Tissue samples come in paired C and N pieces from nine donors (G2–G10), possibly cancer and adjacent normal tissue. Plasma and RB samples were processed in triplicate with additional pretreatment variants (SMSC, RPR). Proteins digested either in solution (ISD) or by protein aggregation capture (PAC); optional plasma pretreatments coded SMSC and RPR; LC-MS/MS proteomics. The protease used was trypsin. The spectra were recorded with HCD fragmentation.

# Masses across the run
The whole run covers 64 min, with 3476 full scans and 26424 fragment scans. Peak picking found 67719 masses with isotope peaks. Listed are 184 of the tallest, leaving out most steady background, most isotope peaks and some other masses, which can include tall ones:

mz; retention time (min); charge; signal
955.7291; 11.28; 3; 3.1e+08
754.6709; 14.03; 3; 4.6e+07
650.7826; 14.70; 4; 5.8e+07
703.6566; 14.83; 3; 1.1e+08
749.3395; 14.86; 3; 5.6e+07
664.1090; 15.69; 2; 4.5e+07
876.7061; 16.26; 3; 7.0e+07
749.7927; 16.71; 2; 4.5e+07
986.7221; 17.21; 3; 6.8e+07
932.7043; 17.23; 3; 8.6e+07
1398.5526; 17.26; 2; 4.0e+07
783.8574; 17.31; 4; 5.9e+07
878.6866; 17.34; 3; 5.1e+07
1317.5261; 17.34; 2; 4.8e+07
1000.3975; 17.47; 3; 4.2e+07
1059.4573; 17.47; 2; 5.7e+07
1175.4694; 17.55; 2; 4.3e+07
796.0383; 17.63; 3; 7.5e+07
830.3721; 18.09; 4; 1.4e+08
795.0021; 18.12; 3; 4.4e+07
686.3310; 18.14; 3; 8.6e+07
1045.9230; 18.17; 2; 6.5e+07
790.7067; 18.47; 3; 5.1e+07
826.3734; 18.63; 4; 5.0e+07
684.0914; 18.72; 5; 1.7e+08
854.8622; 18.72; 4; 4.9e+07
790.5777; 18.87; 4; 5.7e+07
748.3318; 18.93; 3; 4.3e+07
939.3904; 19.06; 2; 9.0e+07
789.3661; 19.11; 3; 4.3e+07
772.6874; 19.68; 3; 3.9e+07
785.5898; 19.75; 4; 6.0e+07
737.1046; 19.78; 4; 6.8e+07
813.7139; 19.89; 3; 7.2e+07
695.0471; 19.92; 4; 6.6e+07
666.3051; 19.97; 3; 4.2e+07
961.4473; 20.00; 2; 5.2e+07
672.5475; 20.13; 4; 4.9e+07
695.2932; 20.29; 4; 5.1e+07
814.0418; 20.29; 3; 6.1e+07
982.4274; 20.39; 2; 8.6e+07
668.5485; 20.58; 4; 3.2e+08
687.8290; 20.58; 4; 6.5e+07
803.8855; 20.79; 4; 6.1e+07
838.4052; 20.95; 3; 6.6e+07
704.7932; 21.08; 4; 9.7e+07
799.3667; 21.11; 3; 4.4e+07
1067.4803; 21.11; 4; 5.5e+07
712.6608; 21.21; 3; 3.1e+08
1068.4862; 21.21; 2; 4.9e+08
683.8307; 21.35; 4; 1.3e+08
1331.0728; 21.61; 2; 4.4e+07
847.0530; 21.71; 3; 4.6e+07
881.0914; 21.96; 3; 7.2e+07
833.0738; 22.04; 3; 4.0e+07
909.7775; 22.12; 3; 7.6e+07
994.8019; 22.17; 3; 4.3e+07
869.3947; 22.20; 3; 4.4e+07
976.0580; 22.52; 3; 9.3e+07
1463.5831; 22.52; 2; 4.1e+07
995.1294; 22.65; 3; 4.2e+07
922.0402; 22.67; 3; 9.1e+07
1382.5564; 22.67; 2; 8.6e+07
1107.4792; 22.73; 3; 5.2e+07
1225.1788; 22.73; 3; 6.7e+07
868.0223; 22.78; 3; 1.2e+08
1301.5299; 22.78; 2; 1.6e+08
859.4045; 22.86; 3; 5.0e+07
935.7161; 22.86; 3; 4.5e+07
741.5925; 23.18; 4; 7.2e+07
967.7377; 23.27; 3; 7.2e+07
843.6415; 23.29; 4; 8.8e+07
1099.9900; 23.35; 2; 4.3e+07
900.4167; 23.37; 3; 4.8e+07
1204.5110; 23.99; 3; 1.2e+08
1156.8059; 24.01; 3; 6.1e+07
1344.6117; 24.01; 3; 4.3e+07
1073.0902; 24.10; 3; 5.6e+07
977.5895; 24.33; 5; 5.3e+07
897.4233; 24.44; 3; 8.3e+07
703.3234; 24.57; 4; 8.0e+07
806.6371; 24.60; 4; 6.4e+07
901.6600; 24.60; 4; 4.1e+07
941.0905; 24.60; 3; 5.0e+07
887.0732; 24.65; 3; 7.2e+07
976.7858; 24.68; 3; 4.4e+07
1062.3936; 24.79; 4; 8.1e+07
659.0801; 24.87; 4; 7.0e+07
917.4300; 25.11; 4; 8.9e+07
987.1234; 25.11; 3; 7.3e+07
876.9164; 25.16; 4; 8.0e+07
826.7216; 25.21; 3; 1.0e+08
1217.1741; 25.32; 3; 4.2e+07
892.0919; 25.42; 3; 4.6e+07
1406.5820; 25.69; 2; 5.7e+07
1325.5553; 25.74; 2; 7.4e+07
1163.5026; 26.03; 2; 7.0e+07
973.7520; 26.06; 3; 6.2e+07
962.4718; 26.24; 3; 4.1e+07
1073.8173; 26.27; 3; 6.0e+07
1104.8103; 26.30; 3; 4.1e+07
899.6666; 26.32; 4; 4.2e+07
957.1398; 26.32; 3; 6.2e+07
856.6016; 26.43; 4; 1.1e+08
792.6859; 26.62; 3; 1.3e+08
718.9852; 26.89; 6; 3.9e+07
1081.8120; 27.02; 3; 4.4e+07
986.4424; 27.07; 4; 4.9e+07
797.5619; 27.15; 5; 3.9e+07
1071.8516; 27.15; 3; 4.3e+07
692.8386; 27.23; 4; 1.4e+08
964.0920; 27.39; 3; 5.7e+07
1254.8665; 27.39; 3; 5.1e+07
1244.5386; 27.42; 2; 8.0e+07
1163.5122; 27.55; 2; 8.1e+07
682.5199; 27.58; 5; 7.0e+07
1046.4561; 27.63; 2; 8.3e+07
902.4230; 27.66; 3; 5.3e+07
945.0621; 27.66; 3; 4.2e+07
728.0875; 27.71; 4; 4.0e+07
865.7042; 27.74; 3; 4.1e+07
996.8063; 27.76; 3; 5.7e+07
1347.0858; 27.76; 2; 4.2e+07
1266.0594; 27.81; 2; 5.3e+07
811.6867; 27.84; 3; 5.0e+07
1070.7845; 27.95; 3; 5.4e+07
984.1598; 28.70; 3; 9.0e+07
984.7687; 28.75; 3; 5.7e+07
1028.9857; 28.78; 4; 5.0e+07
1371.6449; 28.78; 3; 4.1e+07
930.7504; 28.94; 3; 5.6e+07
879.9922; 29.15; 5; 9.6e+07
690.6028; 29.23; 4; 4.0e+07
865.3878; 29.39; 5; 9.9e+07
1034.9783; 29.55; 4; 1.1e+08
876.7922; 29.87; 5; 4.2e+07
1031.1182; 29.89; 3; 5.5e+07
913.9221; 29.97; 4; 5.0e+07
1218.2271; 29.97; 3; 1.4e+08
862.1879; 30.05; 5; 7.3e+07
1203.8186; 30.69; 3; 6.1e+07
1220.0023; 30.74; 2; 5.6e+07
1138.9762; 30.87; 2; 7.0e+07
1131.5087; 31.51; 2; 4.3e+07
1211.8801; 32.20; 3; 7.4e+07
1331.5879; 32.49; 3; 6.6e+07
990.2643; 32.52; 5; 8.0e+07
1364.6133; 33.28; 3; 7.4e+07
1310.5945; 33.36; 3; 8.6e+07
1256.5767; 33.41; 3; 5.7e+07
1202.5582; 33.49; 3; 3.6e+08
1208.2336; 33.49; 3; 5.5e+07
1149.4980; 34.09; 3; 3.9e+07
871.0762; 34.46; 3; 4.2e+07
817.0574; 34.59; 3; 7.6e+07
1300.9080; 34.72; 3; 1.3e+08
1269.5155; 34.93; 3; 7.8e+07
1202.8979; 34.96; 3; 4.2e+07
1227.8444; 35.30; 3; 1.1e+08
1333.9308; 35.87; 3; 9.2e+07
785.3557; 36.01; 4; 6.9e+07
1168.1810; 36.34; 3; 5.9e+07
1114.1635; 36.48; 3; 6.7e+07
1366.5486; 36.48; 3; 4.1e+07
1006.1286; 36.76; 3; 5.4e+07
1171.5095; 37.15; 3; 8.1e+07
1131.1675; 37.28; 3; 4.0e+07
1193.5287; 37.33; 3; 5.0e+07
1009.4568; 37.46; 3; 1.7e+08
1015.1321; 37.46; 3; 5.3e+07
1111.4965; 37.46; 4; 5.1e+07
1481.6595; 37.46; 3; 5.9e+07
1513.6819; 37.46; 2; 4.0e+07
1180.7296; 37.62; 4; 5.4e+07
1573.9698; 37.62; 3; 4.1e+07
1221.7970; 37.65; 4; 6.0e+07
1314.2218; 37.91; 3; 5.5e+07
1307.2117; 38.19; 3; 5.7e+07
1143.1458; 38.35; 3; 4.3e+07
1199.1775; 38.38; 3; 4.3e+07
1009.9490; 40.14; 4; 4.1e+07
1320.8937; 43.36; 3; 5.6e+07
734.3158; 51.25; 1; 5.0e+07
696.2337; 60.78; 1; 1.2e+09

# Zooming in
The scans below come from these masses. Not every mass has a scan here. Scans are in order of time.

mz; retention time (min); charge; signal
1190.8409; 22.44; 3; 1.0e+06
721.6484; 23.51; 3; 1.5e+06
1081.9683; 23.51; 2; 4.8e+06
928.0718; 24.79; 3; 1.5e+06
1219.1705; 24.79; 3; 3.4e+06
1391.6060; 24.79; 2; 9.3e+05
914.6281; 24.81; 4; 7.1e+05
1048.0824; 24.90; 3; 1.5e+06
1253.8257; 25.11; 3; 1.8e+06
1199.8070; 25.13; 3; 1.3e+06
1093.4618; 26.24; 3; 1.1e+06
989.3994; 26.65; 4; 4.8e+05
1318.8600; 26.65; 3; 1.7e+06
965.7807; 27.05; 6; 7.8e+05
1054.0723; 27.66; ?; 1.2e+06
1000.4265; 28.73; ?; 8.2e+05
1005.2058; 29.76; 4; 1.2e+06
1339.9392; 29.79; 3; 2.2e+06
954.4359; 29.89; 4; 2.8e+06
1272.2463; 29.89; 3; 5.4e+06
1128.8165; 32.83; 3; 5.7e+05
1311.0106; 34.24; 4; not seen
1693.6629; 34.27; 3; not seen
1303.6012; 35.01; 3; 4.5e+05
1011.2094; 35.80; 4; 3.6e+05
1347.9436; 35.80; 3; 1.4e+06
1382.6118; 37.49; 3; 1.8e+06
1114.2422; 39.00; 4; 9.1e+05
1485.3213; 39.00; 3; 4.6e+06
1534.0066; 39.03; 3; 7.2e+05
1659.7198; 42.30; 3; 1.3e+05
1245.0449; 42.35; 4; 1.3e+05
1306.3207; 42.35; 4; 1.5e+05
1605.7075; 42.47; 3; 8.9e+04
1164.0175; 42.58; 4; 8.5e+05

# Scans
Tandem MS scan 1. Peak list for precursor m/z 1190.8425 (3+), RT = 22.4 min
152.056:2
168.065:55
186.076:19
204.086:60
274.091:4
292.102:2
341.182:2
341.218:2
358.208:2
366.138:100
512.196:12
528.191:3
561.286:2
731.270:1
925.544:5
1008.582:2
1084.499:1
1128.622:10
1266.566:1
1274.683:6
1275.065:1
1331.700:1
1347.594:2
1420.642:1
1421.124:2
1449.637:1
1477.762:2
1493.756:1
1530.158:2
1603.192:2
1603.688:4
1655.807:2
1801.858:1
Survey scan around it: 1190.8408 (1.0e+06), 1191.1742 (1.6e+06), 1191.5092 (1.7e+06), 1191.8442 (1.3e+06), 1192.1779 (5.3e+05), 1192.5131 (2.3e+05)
Interpreted peaks: 358.208 y3+ +PNK; 341.218 b3+ +LLN; 341.182 y3-NH3+; 168.065 HexNAc-2H2O; 186.076 HexNAc-H2O; 204.086 HexNAc; 366.138 HexHexNAc; 512.196 HexHexNAcFuc; 528.191 Hex2HexNAc; 925.544 Y0+; 1128.622 Y1+; 1274.683 Y1+Fuc+; 1331.700 Y2+; 1477.762 Y2+Fuc+; 1493.756 Y3+; 1655.807 Y4+
Peptide call: LLNINPNK plus an N-glycan near 2645 Da; its composition is open - 90%

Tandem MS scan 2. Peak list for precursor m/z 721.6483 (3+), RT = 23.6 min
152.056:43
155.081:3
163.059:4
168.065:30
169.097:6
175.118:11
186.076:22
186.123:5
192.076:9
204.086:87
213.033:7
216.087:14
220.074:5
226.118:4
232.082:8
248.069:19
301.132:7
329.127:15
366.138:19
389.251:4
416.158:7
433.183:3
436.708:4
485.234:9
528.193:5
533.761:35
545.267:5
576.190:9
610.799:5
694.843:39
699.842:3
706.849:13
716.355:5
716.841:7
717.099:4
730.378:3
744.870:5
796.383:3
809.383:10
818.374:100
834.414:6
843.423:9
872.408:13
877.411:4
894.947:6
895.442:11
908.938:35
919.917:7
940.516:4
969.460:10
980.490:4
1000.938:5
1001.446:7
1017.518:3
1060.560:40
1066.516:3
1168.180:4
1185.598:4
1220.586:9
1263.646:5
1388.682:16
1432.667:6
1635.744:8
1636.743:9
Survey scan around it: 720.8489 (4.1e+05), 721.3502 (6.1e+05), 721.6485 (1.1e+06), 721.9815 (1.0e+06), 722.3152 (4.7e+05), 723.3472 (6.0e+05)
Interpreted peaks: 175.118 y1+ +R; 389.251 y3+ +TI; 1017.518 y9+; 1185.598 y11+ +PA; 248.069 b2+ +SC(+57.02); 416.158 b4+ +PA; 576.190 b5+ +C(+57.02); 186.123 y3-H2O++; 220.074 a2+; 168.065 HexNAc-2H2O; 186.076 HexNAc-H2O; 204.086 HexNAc; 366.138 HexHexNAc; 528.193 Hex2HexNAc; 716.841 Y0++; 818.374 Y1++; 919.917 Y2++; 1000.938 Y3++; 1432.667 Y0+; 1635.744 Y1+; 155.081 int PG; 169.097 int PA; 329.127 int C(+57.02)PA; 1001.446 Y3++ M+1; 1636.743 Y1+ M+1
Peptide call: SC(+57.02)PAC(+57.02)PGSN(+730.26)ITIR - 90%

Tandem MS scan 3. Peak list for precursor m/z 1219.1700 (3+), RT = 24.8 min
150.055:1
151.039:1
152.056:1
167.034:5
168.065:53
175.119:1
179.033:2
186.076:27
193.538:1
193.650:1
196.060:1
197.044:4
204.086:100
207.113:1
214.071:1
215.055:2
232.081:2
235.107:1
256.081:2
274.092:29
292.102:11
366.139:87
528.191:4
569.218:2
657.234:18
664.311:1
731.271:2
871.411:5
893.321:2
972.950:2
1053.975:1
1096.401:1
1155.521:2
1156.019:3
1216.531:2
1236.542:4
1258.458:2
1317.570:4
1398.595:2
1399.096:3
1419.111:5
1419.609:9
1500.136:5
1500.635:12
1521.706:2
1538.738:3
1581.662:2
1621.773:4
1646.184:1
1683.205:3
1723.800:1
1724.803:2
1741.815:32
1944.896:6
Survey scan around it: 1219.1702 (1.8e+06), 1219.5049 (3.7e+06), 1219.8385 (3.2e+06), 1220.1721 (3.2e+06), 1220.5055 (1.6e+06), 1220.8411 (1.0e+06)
Interpreted peaks: 175.119 y1+ +R; 235.107 b2+ +AY; 664.311 b6+; 207.113 a2+; 168.065 HexNAc-2H2O; 186.076 HexNAc-H2O; 204.086 HexNAc; 274.092 NeuAc-H2O; 292.102 NeuAc; 366.139 HexHexNAc; 528.191 Hex2HexNAc; 657.234 HexHexNAcNeuAc; 871.411 Y1++; 972.950 Y2++; 1053.975 Y3++; 1538.738 Y0+; 1741.815 Y1+; 1944.896 Y2+
Peptide call: AYVC(+57.02)GIQNSVSAN(+2116.76)R - 90%

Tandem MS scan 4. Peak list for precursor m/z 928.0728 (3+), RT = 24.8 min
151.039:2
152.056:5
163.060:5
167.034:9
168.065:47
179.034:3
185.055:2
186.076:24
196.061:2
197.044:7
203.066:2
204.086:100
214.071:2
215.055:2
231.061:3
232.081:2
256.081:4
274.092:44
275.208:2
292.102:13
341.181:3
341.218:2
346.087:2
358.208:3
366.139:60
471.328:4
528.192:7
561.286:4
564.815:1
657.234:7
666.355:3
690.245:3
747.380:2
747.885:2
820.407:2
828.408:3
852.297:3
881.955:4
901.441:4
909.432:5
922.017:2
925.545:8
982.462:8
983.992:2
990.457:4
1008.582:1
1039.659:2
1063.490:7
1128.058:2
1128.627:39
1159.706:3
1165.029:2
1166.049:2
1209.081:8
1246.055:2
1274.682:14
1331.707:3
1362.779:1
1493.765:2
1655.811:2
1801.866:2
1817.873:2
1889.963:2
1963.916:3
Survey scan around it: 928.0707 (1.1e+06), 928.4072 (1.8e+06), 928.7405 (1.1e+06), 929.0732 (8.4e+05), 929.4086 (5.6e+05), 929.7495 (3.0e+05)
Interpreted peaks: 358.208 y3+ +PNK; 341.218 b3+ +LLN; 341.181 y3-NH3+; 168.065 HexNAc-2H2O; 186.076 HexNAc-H2O; 204.086 HexNAc; 274.092 NeuAc-H2O; 292.102 NeuAc; 366.139 HexHexNAc; 528.192 Hex2HexNAc; 564.815 Y1++; 657.234 HexHexNAcNeuAc; 666.355 Y2++; 747.380 Y3++; 828.408 Y4++; 909.432 Y5++; 925.545 Y0+; 1128.627 Y1+; 1274.682 Y1+Fuc+; 1331.707 Y2+; 1493.765 Y3+; 1655.811 Y4+; 1817.873 Y5+; 747.885 Y3++ M+1
Peptide call: LLNINPN(+1856.66)K - 90%

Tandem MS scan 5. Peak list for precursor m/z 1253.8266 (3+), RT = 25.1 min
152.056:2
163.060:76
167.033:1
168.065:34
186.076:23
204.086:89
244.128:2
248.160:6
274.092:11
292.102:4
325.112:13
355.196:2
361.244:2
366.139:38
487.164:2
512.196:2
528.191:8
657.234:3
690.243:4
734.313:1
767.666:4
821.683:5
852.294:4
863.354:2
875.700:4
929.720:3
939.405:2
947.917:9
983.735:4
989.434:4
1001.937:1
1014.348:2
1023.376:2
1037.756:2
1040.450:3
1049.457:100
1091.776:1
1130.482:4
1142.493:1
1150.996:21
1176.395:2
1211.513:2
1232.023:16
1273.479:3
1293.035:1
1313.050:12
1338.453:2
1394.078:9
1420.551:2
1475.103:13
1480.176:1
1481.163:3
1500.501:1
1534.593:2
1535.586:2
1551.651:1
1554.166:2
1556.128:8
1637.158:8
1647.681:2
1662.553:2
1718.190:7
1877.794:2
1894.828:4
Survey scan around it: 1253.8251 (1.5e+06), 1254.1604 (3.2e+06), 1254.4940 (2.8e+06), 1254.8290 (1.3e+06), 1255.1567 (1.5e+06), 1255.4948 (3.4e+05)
Interpreted peaks: 248.160 y2+ +TK; 361.244 y3+ +I; 244.128 b2+ +KD; 734.313 b6+; 863.354 b7+ +E; 1023.376 b8+ +C(+57.02); 512.196 b8++; 1273.479 b10+ +SY; 1420.551 b11+ +F; 1534.593 b12+ +N; 1647.681 b13+ +I; 168.065 HexNAc-2H2O; 186.076 HexNAc-H2O; 204.086 HexNAc; 366.139 HexHexNAc; 528.191 Hex2HexNAc; 767.666 Y2+++; 821.683 Y3+++; 875.700 Y4+++; 929.720 Y5+++; 947.917 Y0++; 1049.457 Y1++; 1150.996 Y2++; 1232.023 Y3++; 1313.050 Y4++; 1394.078 Y5++; 1894.828 Y0+; 1535.586 b12+ M+1
Peptide call: KDTC(+57.02)TQEC(+57.02)SYFNITK with an N-glycan of about 1865 Da, composition not settled - 90%

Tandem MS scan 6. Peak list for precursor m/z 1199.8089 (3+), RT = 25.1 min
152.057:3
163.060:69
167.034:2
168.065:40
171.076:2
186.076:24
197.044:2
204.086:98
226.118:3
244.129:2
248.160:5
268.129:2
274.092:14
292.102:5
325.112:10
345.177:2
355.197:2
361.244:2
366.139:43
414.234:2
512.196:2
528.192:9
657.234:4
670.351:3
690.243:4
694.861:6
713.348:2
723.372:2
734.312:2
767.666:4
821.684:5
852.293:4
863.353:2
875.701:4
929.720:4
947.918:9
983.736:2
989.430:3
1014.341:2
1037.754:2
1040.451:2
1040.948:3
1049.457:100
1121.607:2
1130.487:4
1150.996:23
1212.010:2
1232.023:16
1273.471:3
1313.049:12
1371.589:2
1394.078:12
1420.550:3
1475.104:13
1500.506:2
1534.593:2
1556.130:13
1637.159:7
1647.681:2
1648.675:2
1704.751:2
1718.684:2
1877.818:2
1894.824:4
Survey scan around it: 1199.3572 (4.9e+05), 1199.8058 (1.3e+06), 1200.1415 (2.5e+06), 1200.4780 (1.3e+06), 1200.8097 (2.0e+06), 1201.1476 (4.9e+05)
Interpreted peaks: 248.160 y2+ +TK; 361.244 y3+ +I; 244.129 b2+ +KD; 345.177 b3+ +T; 734.312 b6+ +C(+57.02)TQ; 863.353 b7+ +E; 512.196 b8++ +C(+57.02); 1273.471 b10+ +SY; 1420.550 b11+ +F; 1534.593 b12+ +N; 1647.681 b13+ +I; 226.118 b2-H2O+; 168.065 HexNAc-2H2O; 186.076 HexNAc-H2O; 204.086 HexNAc; 366.139 HexHexNAc; 528.192 Hex2HexNAc; 767.666 Y2+++; 821.684 Y3+++; 875.701 Y4+++; 929.720 Y5+++; 947.918 Y0++; 1049.457 Y1++; 1150.996 Y2++; 1232.023 Y3++; 1313.049 Y4++; 1394.078 Y5++; 1894.824 Y0+; 1648.675 b13+ M+1
Peptide call: KDTC(+57.02)TQEC(+57.02)SYFNITK carrying about 1703 Da of N-glycan of unsettled composition - 90%

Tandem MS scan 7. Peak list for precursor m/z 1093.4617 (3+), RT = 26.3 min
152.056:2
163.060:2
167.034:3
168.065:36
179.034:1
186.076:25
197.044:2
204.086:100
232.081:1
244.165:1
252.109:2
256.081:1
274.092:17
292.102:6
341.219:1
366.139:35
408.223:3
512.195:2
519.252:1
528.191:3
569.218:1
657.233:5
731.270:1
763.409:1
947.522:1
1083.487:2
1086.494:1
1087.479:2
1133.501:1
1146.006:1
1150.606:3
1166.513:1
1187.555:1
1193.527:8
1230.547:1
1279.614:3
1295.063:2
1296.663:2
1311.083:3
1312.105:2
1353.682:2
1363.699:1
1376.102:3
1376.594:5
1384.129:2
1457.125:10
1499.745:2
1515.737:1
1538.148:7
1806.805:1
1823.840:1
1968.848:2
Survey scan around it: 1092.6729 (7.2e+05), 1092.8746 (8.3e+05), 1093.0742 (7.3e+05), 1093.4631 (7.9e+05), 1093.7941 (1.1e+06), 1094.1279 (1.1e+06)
Interpreted peaks: 408.223 y4+; 763.409 y7+ +NLQ; 1086.494 y9+ +C(+57.02)Y; 1187.555 y10+ +T; 252.109 b2+ +NH; 519.252 y5-NH3+; 168.065 HexNAc-2H2O; 186.076 HexNAc-H2O; 204.086 HexNAc; 366.139 HexHexNAc; 528.191 Hex2HexNAc; 1193.527 Y1++; 1295.063 Y2++; 1376.102 Y3++; 1457.125 Y4++; 1538.148 Y5++; 1376.594 Y3++ M+1
Peptide call: NHTC(+57.02)NLQQTC(+57.02)YNLQGGFK, glycosylated (about 1095 Da of glycan, composition uncertain) - 90%

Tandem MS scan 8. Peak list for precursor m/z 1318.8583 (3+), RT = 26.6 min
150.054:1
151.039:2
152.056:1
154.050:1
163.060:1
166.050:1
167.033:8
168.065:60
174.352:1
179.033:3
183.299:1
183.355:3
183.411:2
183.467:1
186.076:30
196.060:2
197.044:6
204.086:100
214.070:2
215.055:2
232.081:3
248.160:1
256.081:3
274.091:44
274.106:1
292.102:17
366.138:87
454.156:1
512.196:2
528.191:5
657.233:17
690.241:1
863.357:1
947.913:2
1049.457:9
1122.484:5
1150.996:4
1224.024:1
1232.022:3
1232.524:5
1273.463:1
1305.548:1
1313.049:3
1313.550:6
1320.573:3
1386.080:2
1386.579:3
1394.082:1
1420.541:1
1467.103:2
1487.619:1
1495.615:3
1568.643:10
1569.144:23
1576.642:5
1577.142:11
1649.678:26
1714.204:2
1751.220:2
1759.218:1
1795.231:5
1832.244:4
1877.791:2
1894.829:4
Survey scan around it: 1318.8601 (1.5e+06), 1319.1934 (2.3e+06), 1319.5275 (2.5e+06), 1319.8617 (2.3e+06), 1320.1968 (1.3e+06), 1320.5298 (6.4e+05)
Interpreted peaks: 248.160 y2+ +TK; 863.357 b7+; 1273.463 b10+ +C(+57.02)SY; 1420.541 b11+ +F; 168.065 HexNAc-2H2O; 186.076 HexNAc-H2O; 204.086 HexNAc; 274.091 NeuAc-H2O; 292.102 NeuAc; 366.138 HexHexNAc; 512.196 HexHexNAcFuc; 528.191 Hex2HexNAc; 657.233 HexHexNAcNeuAc; 947.913 Y0++; 1049.457 Y1++; 1122.484 Y1+Fuc++; 1150.996 Y2++; 1224.024 Y2+Fuc++; 1232.022 Y3++; 1313.049 Y4++; 1394.082 Y5++; 1894.829 Y0+; 1232.524 Y3++ M+1; 1313.550 Y4++ M+1
Peptide call: KDTC(+57.02)TQEC(+57.02)SYFN(+2059.73)ITK - 90%

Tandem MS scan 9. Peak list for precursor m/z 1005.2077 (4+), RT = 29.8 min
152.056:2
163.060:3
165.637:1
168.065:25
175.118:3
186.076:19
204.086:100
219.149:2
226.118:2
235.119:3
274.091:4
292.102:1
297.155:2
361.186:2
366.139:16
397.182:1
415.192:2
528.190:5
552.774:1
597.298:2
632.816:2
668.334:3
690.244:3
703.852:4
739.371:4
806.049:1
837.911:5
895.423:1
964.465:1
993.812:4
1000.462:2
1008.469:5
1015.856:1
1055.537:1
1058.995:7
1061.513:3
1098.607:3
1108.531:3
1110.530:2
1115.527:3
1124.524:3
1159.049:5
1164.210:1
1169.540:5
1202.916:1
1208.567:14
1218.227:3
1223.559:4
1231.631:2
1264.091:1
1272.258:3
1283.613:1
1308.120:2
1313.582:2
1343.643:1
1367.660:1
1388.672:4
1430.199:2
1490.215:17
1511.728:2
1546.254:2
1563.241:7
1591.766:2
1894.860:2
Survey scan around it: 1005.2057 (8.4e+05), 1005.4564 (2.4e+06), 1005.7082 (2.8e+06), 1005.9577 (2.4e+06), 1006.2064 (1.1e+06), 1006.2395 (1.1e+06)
Interpreted peaks: 175.118 y1+ +R; 837.911 y14++; 895.423 y15++ +D; 1008.469 y17++ +PE; 1058.995 y18++ +T; 1108.531 y19++ +V; 1159.049 y20++ +T; 361.186 b3+ +FVN; 219.149 a2+; 168.065 HexNAc-2H2O; 186.076 HexNAc-H2O; 204.086 HexNAc; 366.139 HexHexNAc; 528.190 Hex2HexNAc; 993.812 Y1+++; 1061.513 Y2+++; 1115.527 Y3+++; 1169.540 Y4+++; 1223.559 Y5+++; 1388.672 Y0++; 1490.215 Y1++; 1563.241 Y1+Fuc++; 1591.766 Y2++
Peptide call: FVNVTVTPEDQC(+57.02)RPNNVC(+57.02)TGVLTR with an N-glycan of about 1241 Da, composition not settled - 90%

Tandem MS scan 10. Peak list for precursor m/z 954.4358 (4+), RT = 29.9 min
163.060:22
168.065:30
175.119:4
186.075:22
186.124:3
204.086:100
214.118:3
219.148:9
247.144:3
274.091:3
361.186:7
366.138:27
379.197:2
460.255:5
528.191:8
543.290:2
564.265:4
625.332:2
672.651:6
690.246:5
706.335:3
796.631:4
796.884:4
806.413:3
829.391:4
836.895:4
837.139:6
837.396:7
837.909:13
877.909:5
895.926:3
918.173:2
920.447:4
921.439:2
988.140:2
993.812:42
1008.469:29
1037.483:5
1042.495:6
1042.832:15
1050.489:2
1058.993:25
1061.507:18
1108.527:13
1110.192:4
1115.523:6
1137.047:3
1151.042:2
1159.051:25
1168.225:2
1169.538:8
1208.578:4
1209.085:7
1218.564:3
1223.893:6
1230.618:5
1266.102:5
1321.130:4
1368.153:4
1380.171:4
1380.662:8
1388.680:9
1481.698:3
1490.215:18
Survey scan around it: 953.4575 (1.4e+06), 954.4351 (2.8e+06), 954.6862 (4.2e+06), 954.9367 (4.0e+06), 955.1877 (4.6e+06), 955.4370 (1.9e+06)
Interpreted peaks: 175.119 y1+ +R; 806.413 y7+; 837.909 y14++; 1008.469 y17++ +PED; 672.651 y17+++; 1058.993 y18++ +T; 706.335 y18+++; 1108.527 y19++ +V; 1159.051 y20++ +T; 1208.578 y21++ +V; 247.144 b2+ +FV; 361.186 b3+ +N; 460.255 b4+ +V; 186.124 y3-H2O++; 829.391 y14-NH3++; 1050.489 y18-NH3++; 543.290 b5-H2O+; 219.148 a2+; 168.065 HexNAc-2H2O; 186.075 HexNAc-H2O; 204.086 HexNAc; 366.138 HexHexNAc; 528.191 Hex2HexNAc; 836.895 Y3++++; 993.812 Y1+++; 1042.495 Y1+Fuc+++; 1061.507 Y2+++; 1110.192 Y2+Fuc+++; 1115.523 Y3+++; 1169.538 Y4+++; 1388.680 Y0++; 1490.215 Y1++; 214.118 int VN; 837.139 Y3++++ M+1; 837.396 Y3++++ M+2; 1042.832 Y1+Fuc+++ M+1; 1209.085 y21++ M+1
Peptide call: FVNVTVTPEDQC(+57.02)RPNNVC(+57.02)TGVLTR plus an N-glycan of composition HexNAc2Hex3Fuc1 (+1038.375 Da), site not determined - 90%

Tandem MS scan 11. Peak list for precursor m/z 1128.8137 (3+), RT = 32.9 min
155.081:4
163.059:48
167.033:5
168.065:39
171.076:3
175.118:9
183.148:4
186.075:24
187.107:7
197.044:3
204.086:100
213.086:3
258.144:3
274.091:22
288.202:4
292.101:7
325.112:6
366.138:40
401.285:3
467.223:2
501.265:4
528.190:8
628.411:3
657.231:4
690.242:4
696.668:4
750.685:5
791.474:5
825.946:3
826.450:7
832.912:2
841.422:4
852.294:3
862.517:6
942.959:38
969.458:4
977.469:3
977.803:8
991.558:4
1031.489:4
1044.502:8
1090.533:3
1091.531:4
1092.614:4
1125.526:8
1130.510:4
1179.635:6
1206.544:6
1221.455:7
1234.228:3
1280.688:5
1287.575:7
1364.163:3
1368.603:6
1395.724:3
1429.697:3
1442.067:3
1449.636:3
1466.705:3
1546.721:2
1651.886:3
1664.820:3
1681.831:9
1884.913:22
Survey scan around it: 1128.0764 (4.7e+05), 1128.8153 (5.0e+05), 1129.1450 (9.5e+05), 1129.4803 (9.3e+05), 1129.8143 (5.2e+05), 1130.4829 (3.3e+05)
Interpreted peaks: 175.118 y1+ +R; 288.202 y2+ +L; 401.285 y3+ +L; 628.411 y5+ +NL; 791.474 y6+ +Y; 862.517 y7+ +A; 991.558 y8+ +E; 1092.614 y9+ +T; 1179.635 y10+ +S; 1280.688 y11+ +T; 1395.724 y12+ +D; 155.081 b2-H2O+; 168.065 HexNAc-2H2O; 186.075 HexNAc-H2O; 204.086 HexNAc; 366.138 HexHexNAc; 528.190 Hex2HexNAc; 696.668 Y2+++; 750.685 Y3+++; 841.422 Y0++; 942.959 Y1++; 1044.502 Y2++; 1125.526 Y3++; 1206.544 Y4++; 1287.575 Y5++; 1681.831 Y0+; 1884.913 Y1+
Peptide call: TANDTSTEAYNLLLR carrying about 1703 Da of N-glycan of unsettled composition - 90%

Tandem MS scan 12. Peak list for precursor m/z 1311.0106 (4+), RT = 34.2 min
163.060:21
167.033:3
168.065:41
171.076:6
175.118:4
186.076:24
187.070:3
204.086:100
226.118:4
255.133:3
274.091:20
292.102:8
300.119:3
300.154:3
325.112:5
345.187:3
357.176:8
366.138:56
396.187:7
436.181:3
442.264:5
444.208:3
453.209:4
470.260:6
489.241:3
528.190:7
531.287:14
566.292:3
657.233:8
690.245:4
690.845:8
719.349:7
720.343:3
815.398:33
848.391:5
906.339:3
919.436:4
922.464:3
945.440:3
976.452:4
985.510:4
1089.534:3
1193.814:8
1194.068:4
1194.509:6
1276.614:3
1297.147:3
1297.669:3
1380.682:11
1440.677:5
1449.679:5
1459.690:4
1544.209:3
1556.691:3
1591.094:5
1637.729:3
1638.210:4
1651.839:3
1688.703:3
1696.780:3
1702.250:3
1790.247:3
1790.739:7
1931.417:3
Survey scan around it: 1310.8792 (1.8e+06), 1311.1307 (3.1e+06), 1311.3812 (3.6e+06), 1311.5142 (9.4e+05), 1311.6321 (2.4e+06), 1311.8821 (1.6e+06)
Interpreted peaks: 175.118 y1+ +R; 531.287 y5+; 719.349 y7+ +GM; 848.391 y8+ +E; 976.452 y9+ +Q; 1089.534 y10+ +L; 906.339 b8+; 168.065 HexNAc-2H2O; 186.076 HexNAc-H2O; 204.086 HexNAc; 366.138 HexHexNAc; 528.190 Hex2HexNAc; 1193.814 Y1+++; 1688.703 Y0++; 1790.247 Y1++; 187.070 int GE; 226.118 int AGP; 357.176 int PTSA; 1790.739 Y1++ M+1
Peptide call: SC(+57.02)GEC(+57.02)IQAGPNC(+57.02)GWC(+57.02)TNSTFLQEGMPTSAR carrying about 1865 Da of N-glycan of unsettled composition - 90%

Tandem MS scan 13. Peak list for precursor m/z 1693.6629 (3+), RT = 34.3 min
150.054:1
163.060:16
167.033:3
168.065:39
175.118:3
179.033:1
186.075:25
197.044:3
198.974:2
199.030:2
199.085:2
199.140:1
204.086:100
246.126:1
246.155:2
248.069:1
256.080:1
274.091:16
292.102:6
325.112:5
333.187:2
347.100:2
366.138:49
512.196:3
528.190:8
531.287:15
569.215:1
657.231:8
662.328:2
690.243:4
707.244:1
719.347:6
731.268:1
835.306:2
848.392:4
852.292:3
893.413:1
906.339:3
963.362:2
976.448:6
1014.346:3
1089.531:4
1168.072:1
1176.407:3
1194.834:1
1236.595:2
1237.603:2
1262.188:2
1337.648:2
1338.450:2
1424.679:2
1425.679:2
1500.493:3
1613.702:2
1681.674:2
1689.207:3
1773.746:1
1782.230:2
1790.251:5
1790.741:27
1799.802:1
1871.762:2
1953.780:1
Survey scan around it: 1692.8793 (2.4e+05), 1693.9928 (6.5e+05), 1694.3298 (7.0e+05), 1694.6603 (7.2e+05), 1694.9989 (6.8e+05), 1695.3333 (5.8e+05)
Interpreted peaks: nothing assigned
Peptide call: unknown

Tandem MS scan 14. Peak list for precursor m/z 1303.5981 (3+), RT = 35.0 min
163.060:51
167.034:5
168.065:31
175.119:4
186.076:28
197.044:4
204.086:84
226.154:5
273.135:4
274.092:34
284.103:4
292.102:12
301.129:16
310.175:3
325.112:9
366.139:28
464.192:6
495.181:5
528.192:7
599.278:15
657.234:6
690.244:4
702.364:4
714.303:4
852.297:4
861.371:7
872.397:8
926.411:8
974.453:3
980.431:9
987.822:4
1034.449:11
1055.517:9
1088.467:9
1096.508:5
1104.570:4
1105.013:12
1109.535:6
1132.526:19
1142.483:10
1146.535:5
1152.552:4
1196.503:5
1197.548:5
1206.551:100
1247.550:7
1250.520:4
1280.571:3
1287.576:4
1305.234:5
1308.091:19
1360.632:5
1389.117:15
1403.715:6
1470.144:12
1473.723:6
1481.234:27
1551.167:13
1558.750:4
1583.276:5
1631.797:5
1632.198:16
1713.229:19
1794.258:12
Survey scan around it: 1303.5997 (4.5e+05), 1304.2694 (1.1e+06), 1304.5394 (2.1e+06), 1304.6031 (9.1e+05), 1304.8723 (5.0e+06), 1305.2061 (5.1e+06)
Interpreted peaks: nothing assigned
Peptide call: unassigned

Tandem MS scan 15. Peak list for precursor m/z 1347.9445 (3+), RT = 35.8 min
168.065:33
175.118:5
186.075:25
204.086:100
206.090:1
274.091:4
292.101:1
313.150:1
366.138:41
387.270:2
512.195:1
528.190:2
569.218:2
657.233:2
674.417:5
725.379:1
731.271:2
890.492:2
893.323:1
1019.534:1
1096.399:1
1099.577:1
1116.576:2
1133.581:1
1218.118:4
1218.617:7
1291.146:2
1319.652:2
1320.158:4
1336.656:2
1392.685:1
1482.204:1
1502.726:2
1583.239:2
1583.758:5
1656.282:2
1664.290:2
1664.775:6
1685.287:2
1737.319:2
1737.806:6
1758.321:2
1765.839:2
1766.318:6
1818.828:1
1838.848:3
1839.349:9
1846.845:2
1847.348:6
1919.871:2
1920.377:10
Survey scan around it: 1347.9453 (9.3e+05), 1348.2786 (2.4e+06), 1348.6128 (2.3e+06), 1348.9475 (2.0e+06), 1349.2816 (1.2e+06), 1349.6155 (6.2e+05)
Interpreted peaks: 175.118 y1+ +R; 387.270 y3+ +LV; 674.417 y6+ +STV; 890.492 y8+ +TD; 1019.534 y9+ +E; 1133.581 y10+ +N; 725.379 b7+; 1099.577 b10+ +QFV; 168.065 HexNAc-2H2O; 186.075 HexNAc-H2O; 204.086 HexNAc; 366.138 HexHexNAc; 512.195 HexHexNAcFuc; 528.190 Hex2HexNAc; 1116.576 Y0++; 1218.118 Y1++; 1291.146 Y1+Fuc++; 1319.652 Y2++; 1392.685 Y2+Fuc++; 313.150 int PTN; 1218.617 Y1++ M+1; 1320.158 Y2++ M+1
Peptide call: LDAPTNLQFVNETDSTVLVR carrying about 1810 Da of N-glycan of unsettled composition - 90%

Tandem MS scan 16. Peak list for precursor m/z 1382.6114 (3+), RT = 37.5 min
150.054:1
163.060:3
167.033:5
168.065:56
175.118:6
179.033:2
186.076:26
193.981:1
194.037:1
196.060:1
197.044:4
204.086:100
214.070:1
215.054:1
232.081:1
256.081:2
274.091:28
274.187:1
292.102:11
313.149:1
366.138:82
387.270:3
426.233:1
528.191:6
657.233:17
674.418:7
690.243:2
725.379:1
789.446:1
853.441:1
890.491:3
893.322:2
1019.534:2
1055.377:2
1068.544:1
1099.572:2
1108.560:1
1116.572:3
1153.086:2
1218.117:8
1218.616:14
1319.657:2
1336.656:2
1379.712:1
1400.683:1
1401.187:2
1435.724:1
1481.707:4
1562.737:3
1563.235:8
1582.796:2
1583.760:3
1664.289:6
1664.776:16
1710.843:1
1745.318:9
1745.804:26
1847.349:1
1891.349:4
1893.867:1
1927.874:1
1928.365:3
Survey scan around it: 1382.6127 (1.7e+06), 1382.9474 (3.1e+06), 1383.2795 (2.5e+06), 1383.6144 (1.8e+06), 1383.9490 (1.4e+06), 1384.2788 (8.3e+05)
Interpreted peaks: 175.118 y1+ +R; 274.187 y2+ +V; 387.270 y3+ +L; 674.418 y6+ +STV; 789.446 y7+ +D; 890.491 y8+ +T; 1019.534 y9+ +E; 1379.712 y12+ +FVN; 725.379 b7+; 853.441 b8+ +Q; 1099.572 b10+ +FV; 168.065 HexNAc-2H2O; 186.076 HexNAc-H2O; 204.086 HexNAc; 274.091 NeuAc-H2O; 292.102 NeuAc; 366.138 HexHexNAc; 528.191 Hex2HexNAc; 657.233 HexHexNAcNeuAc; 1218.117 Y1++; 1319.657 Y2++; 1400.683 Y3++; 1481.707 Y4++; 1562.737 Y5++; 313.149 int PTN; 426.233 int PTNL; 1218.616 Y1++ M+1; 1401.187 Y3++ M+1; 1563.235 Y5++ M+1
Peptide call: LDAPTNLQFVN(+1913.68)ETDSTVLVR - 90%

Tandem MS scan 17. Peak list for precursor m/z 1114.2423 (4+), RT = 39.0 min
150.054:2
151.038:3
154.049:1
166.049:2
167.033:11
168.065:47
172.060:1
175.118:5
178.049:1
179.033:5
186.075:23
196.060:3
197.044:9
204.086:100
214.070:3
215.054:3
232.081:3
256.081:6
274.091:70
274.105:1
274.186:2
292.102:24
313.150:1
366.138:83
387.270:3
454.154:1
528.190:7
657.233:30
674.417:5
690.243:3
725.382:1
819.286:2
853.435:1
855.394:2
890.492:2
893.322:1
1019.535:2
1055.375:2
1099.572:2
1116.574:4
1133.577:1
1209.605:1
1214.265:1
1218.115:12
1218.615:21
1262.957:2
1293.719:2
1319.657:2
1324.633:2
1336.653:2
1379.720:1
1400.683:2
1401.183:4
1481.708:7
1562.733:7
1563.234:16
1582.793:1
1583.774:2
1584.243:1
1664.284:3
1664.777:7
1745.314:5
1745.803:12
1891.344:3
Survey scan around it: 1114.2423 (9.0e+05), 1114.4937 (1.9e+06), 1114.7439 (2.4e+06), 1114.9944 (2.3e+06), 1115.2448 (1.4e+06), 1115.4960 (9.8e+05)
Interpreted peaks: 175.118 y1+ +R; 274.186 y2+ +V; 387.270 y3+ +L; 674.417 y6+ +STV; 890.492 y8+ +TD; 1019.535 y9+ +E; 1133.577 y10+ +N; 1379.720 y12+ +FV; 725.382 b7+; 853.435 b8+ +Q; 1099.572 b10+ +FV; 168.065 HexNAc-2H2O; 186.075 HexNAc-H2O; 204.086 HexNAc; 274.091 NeuAc-H2O; 292.102 NeuAc; 366.138 HexHexNAc; 528.190 Hex2HexNAc; 657.233 HexHexNAcNeuAc; 1218.115 Y1++; 1319.657 Y2++; 1400.683 Y3++; 1481.708 Y4++; 1562.733 Y5++; 313.150 int PTN; 1218.615 Y1++ M+1; 1401.183 Y3++ M+1; 1563.234 Y5++ M+1
Peptide call: LDAPTNLQFVNETDSTVLVR with an N-glycan of about 2222 Da, composition not settled - 90%

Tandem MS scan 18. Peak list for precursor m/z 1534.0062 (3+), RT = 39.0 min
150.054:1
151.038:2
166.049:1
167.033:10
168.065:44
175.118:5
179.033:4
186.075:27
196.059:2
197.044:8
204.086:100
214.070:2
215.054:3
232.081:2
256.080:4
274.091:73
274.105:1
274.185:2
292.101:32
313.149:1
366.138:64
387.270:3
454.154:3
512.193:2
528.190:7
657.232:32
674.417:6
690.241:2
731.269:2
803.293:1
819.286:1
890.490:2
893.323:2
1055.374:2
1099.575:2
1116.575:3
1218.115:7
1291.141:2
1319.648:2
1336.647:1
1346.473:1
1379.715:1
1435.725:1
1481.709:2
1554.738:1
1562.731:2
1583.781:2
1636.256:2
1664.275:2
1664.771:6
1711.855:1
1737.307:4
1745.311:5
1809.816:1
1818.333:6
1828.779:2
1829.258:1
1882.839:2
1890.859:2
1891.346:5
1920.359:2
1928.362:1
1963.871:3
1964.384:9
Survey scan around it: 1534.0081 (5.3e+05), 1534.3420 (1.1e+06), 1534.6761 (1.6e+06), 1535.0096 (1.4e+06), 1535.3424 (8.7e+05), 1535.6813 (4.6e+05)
Interpreted peaks: 175.118 y1+ +R; 274.185 y2+ +V; 387.270 y3+ +L; 674.417 y6+ +STV; 890.490 y8+ +TD; 1379.715 y12+; 1099.575 b10+; 168.065 HexNAc-2H2O; 186.075 HexNAc-H2O; 204.086 HexNAc; 274.091 NeuAc-H2O; 292.101 NeuAc; 366.138 HexHexNAc; 512.193 HexHexNAcFuc; 528.190 Hex2HexNAc; 657.232 HexHexNAcNeuAc; 1218.115 Y1++; 1291.141 Y1+Fuc++; 1319.648 Y2++; 1481.709 Y4++; 1562.731 Y5++; 313.149 int PTN
Peptide call: LDAPTNLQFVNETDSTVLVR carrying about 2368 Da of N-glycan of unsettled composition - 90%

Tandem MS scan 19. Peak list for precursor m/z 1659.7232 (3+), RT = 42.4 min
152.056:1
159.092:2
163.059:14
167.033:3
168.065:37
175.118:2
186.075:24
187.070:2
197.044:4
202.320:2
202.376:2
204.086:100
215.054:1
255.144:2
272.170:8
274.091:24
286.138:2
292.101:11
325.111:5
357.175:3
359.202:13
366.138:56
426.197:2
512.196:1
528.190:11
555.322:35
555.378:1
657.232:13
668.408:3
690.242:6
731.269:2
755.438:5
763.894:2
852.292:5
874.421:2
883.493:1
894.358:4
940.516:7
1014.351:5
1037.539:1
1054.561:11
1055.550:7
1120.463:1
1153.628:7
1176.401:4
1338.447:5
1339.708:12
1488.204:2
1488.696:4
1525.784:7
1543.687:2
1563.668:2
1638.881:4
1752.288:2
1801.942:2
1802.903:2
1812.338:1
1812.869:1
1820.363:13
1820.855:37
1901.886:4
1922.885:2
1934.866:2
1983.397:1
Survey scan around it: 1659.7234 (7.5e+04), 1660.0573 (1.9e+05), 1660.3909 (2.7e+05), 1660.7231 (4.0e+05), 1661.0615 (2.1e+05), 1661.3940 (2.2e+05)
Interpreted peaks: nothing assigned
Peptide call: unknown

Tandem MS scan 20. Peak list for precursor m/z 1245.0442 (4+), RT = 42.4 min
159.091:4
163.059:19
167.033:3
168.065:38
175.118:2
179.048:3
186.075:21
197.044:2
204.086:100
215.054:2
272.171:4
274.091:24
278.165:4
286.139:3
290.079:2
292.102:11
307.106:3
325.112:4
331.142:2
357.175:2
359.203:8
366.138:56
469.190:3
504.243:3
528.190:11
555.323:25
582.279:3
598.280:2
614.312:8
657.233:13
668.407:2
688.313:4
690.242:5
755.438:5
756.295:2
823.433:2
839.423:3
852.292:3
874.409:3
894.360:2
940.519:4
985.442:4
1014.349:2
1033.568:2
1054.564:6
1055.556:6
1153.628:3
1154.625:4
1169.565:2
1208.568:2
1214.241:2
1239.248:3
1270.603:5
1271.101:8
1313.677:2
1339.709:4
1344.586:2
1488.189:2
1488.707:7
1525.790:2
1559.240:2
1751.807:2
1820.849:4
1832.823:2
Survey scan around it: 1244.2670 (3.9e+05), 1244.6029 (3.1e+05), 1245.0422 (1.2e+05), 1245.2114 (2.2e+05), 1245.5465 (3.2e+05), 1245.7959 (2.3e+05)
Interpreted peaks: nothing assigned
Peptide call: no peptide assigned

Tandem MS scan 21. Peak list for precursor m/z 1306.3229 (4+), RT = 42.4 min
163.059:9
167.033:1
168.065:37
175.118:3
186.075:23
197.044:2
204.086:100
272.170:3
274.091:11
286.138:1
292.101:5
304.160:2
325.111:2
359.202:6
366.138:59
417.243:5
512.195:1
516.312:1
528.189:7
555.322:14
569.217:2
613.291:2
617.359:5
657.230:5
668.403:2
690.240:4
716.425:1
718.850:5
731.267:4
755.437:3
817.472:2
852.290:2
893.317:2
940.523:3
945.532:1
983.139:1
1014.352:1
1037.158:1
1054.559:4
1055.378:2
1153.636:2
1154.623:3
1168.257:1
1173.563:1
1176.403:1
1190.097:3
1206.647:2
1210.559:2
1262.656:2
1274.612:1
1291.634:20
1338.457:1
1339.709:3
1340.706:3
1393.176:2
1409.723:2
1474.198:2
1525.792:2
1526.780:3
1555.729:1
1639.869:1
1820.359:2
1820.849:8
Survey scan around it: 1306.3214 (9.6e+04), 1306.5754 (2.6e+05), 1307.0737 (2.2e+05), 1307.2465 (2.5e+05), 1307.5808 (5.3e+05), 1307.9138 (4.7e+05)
Interpreted peaks: nothing assigned
Peptide call: no peptide assigned

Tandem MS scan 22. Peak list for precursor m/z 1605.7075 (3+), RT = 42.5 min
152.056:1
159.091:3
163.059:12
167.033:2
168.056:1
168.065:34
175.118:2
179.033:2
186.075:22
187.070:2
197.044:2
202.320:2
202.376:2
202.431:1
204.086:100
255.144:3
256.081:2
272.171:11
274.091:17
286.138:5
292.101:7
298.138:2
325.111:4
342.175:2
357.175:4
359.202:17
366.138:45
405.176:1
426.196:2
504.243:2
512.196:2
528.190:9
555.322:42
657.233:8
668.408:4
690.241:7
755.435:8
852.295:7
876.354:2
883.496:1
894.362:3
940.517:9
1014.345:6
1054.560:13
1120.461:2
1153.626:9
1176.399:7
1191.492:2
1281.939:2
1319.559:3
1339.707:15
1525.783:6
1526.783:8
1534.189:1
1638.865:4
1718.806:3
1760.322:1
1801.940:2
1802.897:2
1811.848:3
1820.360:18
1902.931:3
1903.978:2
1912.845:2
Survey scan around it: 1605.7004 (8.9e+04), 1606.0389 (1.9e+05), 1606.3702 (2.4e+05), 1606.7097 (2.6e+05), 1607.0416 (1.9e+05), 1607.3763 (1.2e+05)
Interpreted peaks: 175.118 y1+ +R; 272.171 y2+ +P; 359.202 y3+ +S; 555.322 y5+ +PV; 668.408 y6+ +L; 755.435 y7+ +S; 883.496 y8+ +Q; 940.517 y9+ +G; 1054.560 y10+ +N; 1153.626 y11+ +V; 1339.707 y12+ +W; 1525.783 y13+ +W; 1638.865 y14+ +L; 1801.940 y15+ +Y; 187.070 b2+ +DA; 286.138 b3+ +V; 357.175 b4+ +A; 504.243 b5+ +F; 894.362 b8+ +TC(+57.02)E; 1120.461 b10+ +PE; 1191.492 b11+ +A; 1319.559 b12+ +Q; 255.144 y2-NH3+; 342.175 y3-NH3+; 876.354 b8-H2O+; 168.065 HexNAc-2H2O; 186.075 HexNAc-H2O; 204.086 HexNAc; 366.138 HexHexNAc; 528.190 Hex2HexNAc; 1718.806 Y0++; 1820.360 Y1++; 298.138 int PEA; 426.196 int PEAQ; 159.091 immonium W; 1526.783 y13+ M+1
Peptide call: DAVAFTC(+57.02)EPEAQNTTYLWWVNGQSLPVSPR plus an N-glycan near 1378 Da; its composition is open - 90%

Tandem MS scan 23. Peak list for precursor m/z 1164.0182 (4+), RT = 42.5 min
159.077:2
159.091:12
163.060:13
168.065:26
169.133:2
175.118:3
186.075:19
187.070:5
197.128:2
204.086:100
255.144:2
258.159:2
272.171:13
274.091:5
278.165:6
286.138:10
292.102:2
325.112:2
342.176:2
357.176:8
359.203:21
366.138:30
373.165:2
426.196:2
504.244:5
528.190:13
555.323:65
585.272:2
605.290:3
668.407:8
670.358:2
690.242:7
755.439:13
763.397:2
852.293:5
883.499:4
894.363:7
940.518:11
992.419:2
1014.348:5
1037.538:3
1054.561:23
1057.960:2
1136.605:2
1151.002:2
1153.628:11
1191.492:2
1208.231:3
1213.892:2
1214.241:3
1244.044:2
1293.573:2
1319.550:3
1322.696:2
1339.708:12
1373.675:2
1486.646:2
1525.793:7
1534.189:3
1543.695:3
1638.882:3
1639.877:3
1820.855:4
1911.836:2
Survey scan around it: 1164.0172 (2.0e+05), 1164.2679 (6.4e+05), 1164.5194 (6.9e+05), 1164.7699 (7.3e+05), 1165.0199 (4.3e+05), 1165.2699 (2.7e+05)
Interpreted peaks: nothing assigned
Peptide call: unknown

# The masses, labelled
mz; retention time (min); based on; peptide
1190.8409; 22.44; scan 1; LLNINPNK, glycosylated (about 2645 Da of glycan, composition uncertain)
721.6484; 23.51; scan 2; SC(+57.02)PAC(+57.02)PGSN(+730.26)ITIR
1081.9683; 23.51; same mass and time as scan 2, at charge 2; SC(+57.02)PAC(+57.02)PGSN(+730.26)ITIR
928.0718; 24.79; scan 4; LLNINPN(+1856.66)K
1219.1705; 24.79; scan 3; AYVC(+57.02)GIQNSVSAN(+2116.76)R
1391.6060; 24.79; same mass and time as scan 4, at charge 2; LLNINPN(+1856.66)K
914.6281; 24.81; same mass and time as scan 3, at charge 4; AYVC(+57.02)GIQNSVSAN(+2116.76)R
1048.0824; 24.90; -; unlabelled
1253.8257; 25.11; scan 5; KDTC(+57.02)TQEC(+57.02)SYFNITK with an N-glycan of about 1865 Da, composition not settled
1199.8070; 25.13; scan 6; KDTC(+57.02)TQEC(+57.02)SYFNITK carrying about 1703 Da of N-glycan of unsettled composition
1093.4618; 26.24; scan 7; NHTC(+57.02)NLQQTC(+57.02)YNLQGGFK carrying about 1095 Da of N-glycan of unsettled composition
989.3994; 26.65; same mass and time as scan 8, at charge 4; KDTC(+57.02)TQEC(+57.02)SYFN(+2059.73)ITK
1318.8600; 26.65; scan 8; KDTC(+57.02)TQEC(+57.02)SYFN(+2059.73)ITK
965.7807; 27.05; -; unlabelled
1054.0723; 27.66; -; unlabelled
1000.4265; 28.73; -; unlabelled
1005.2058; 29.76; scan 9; FVNVTVTPEDQC(+57.02)RPNNVC(+57.02)TGVLTR plus an N-glycan near 1241 Da; its composition is open
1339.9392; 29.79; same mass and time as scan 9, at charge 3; FVNVTVTPEDQC(+57.02)RPNNVC(+57.02)TGVLTR, glycosylated (about 1241 Da of glycan, composition uncertain)
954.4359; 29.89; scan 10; FVNVTVTPEDQC(+57.02)RPNNVC(+57.02)TGVLTR plus an N-glycan of composition HexNAc2Hex3Fuc1 (+1038.375 Da), site not determined
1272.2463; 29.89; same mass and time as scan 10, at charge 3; FVNVTVTPEDQC(+57.02)RPNNVC(+57.02)TGVLTR and an N-glycan of composition HexNAc2Hex3Fuc1 (+1038.375 Da), position not fixed by the fragments
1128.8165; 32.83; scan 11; TANDTSTEAYNLLLR plus an N-glycan near 1703 Da; its composition is open
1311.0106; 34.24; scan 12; SC(+57.02)GEC(+57.02)IQAGPNC(+57.02)GWC(+57.02)TNSTFLQEGMPTSAR, glycosylated (about 1865 Da of glycan, composition uncertain)
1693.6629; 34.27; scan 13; unlabelled
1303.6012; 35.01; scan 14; unlabelled
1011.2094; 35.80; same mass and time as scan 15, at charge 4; LDAPTNLQFVNETDSTVLVR carrying about 1810 Da of N-glycan of unsettled composition
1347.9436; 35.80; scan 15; LDAPTNLQFVNETDSTVLVR with an N-glycan of about 1810 Da, composition not settled
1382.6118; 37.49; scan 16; LDAPTNLQFVN(+1913.68)ETDSTVLVR
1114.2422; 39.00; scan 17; LDAPTNLQFVNETDSTVLVR carrying about 2222 Da of N-glycan of unsettled composition
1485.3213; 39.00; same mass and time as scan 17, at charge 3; LDAPTNLQFVNETDSTVLVR with an N-glycan of about 2222 Da, composition not settled
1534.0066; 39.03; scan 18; LDAPTNLQFVNETDSTVLVR, glycosylated (about 2368 Da of glycan, composition uncertain)
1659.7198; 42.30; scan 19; unlabelled
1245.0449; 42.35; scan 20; unlabelled
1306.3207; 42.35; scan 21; unlabelled
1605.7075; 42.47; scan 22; DAVAFTC(+57.02)EPEAQNTTYLWWVNGQSLPVSPR, glycosylated (about 1378 Da of glycan, composition uncertain)
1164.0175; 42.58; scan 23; unlabelled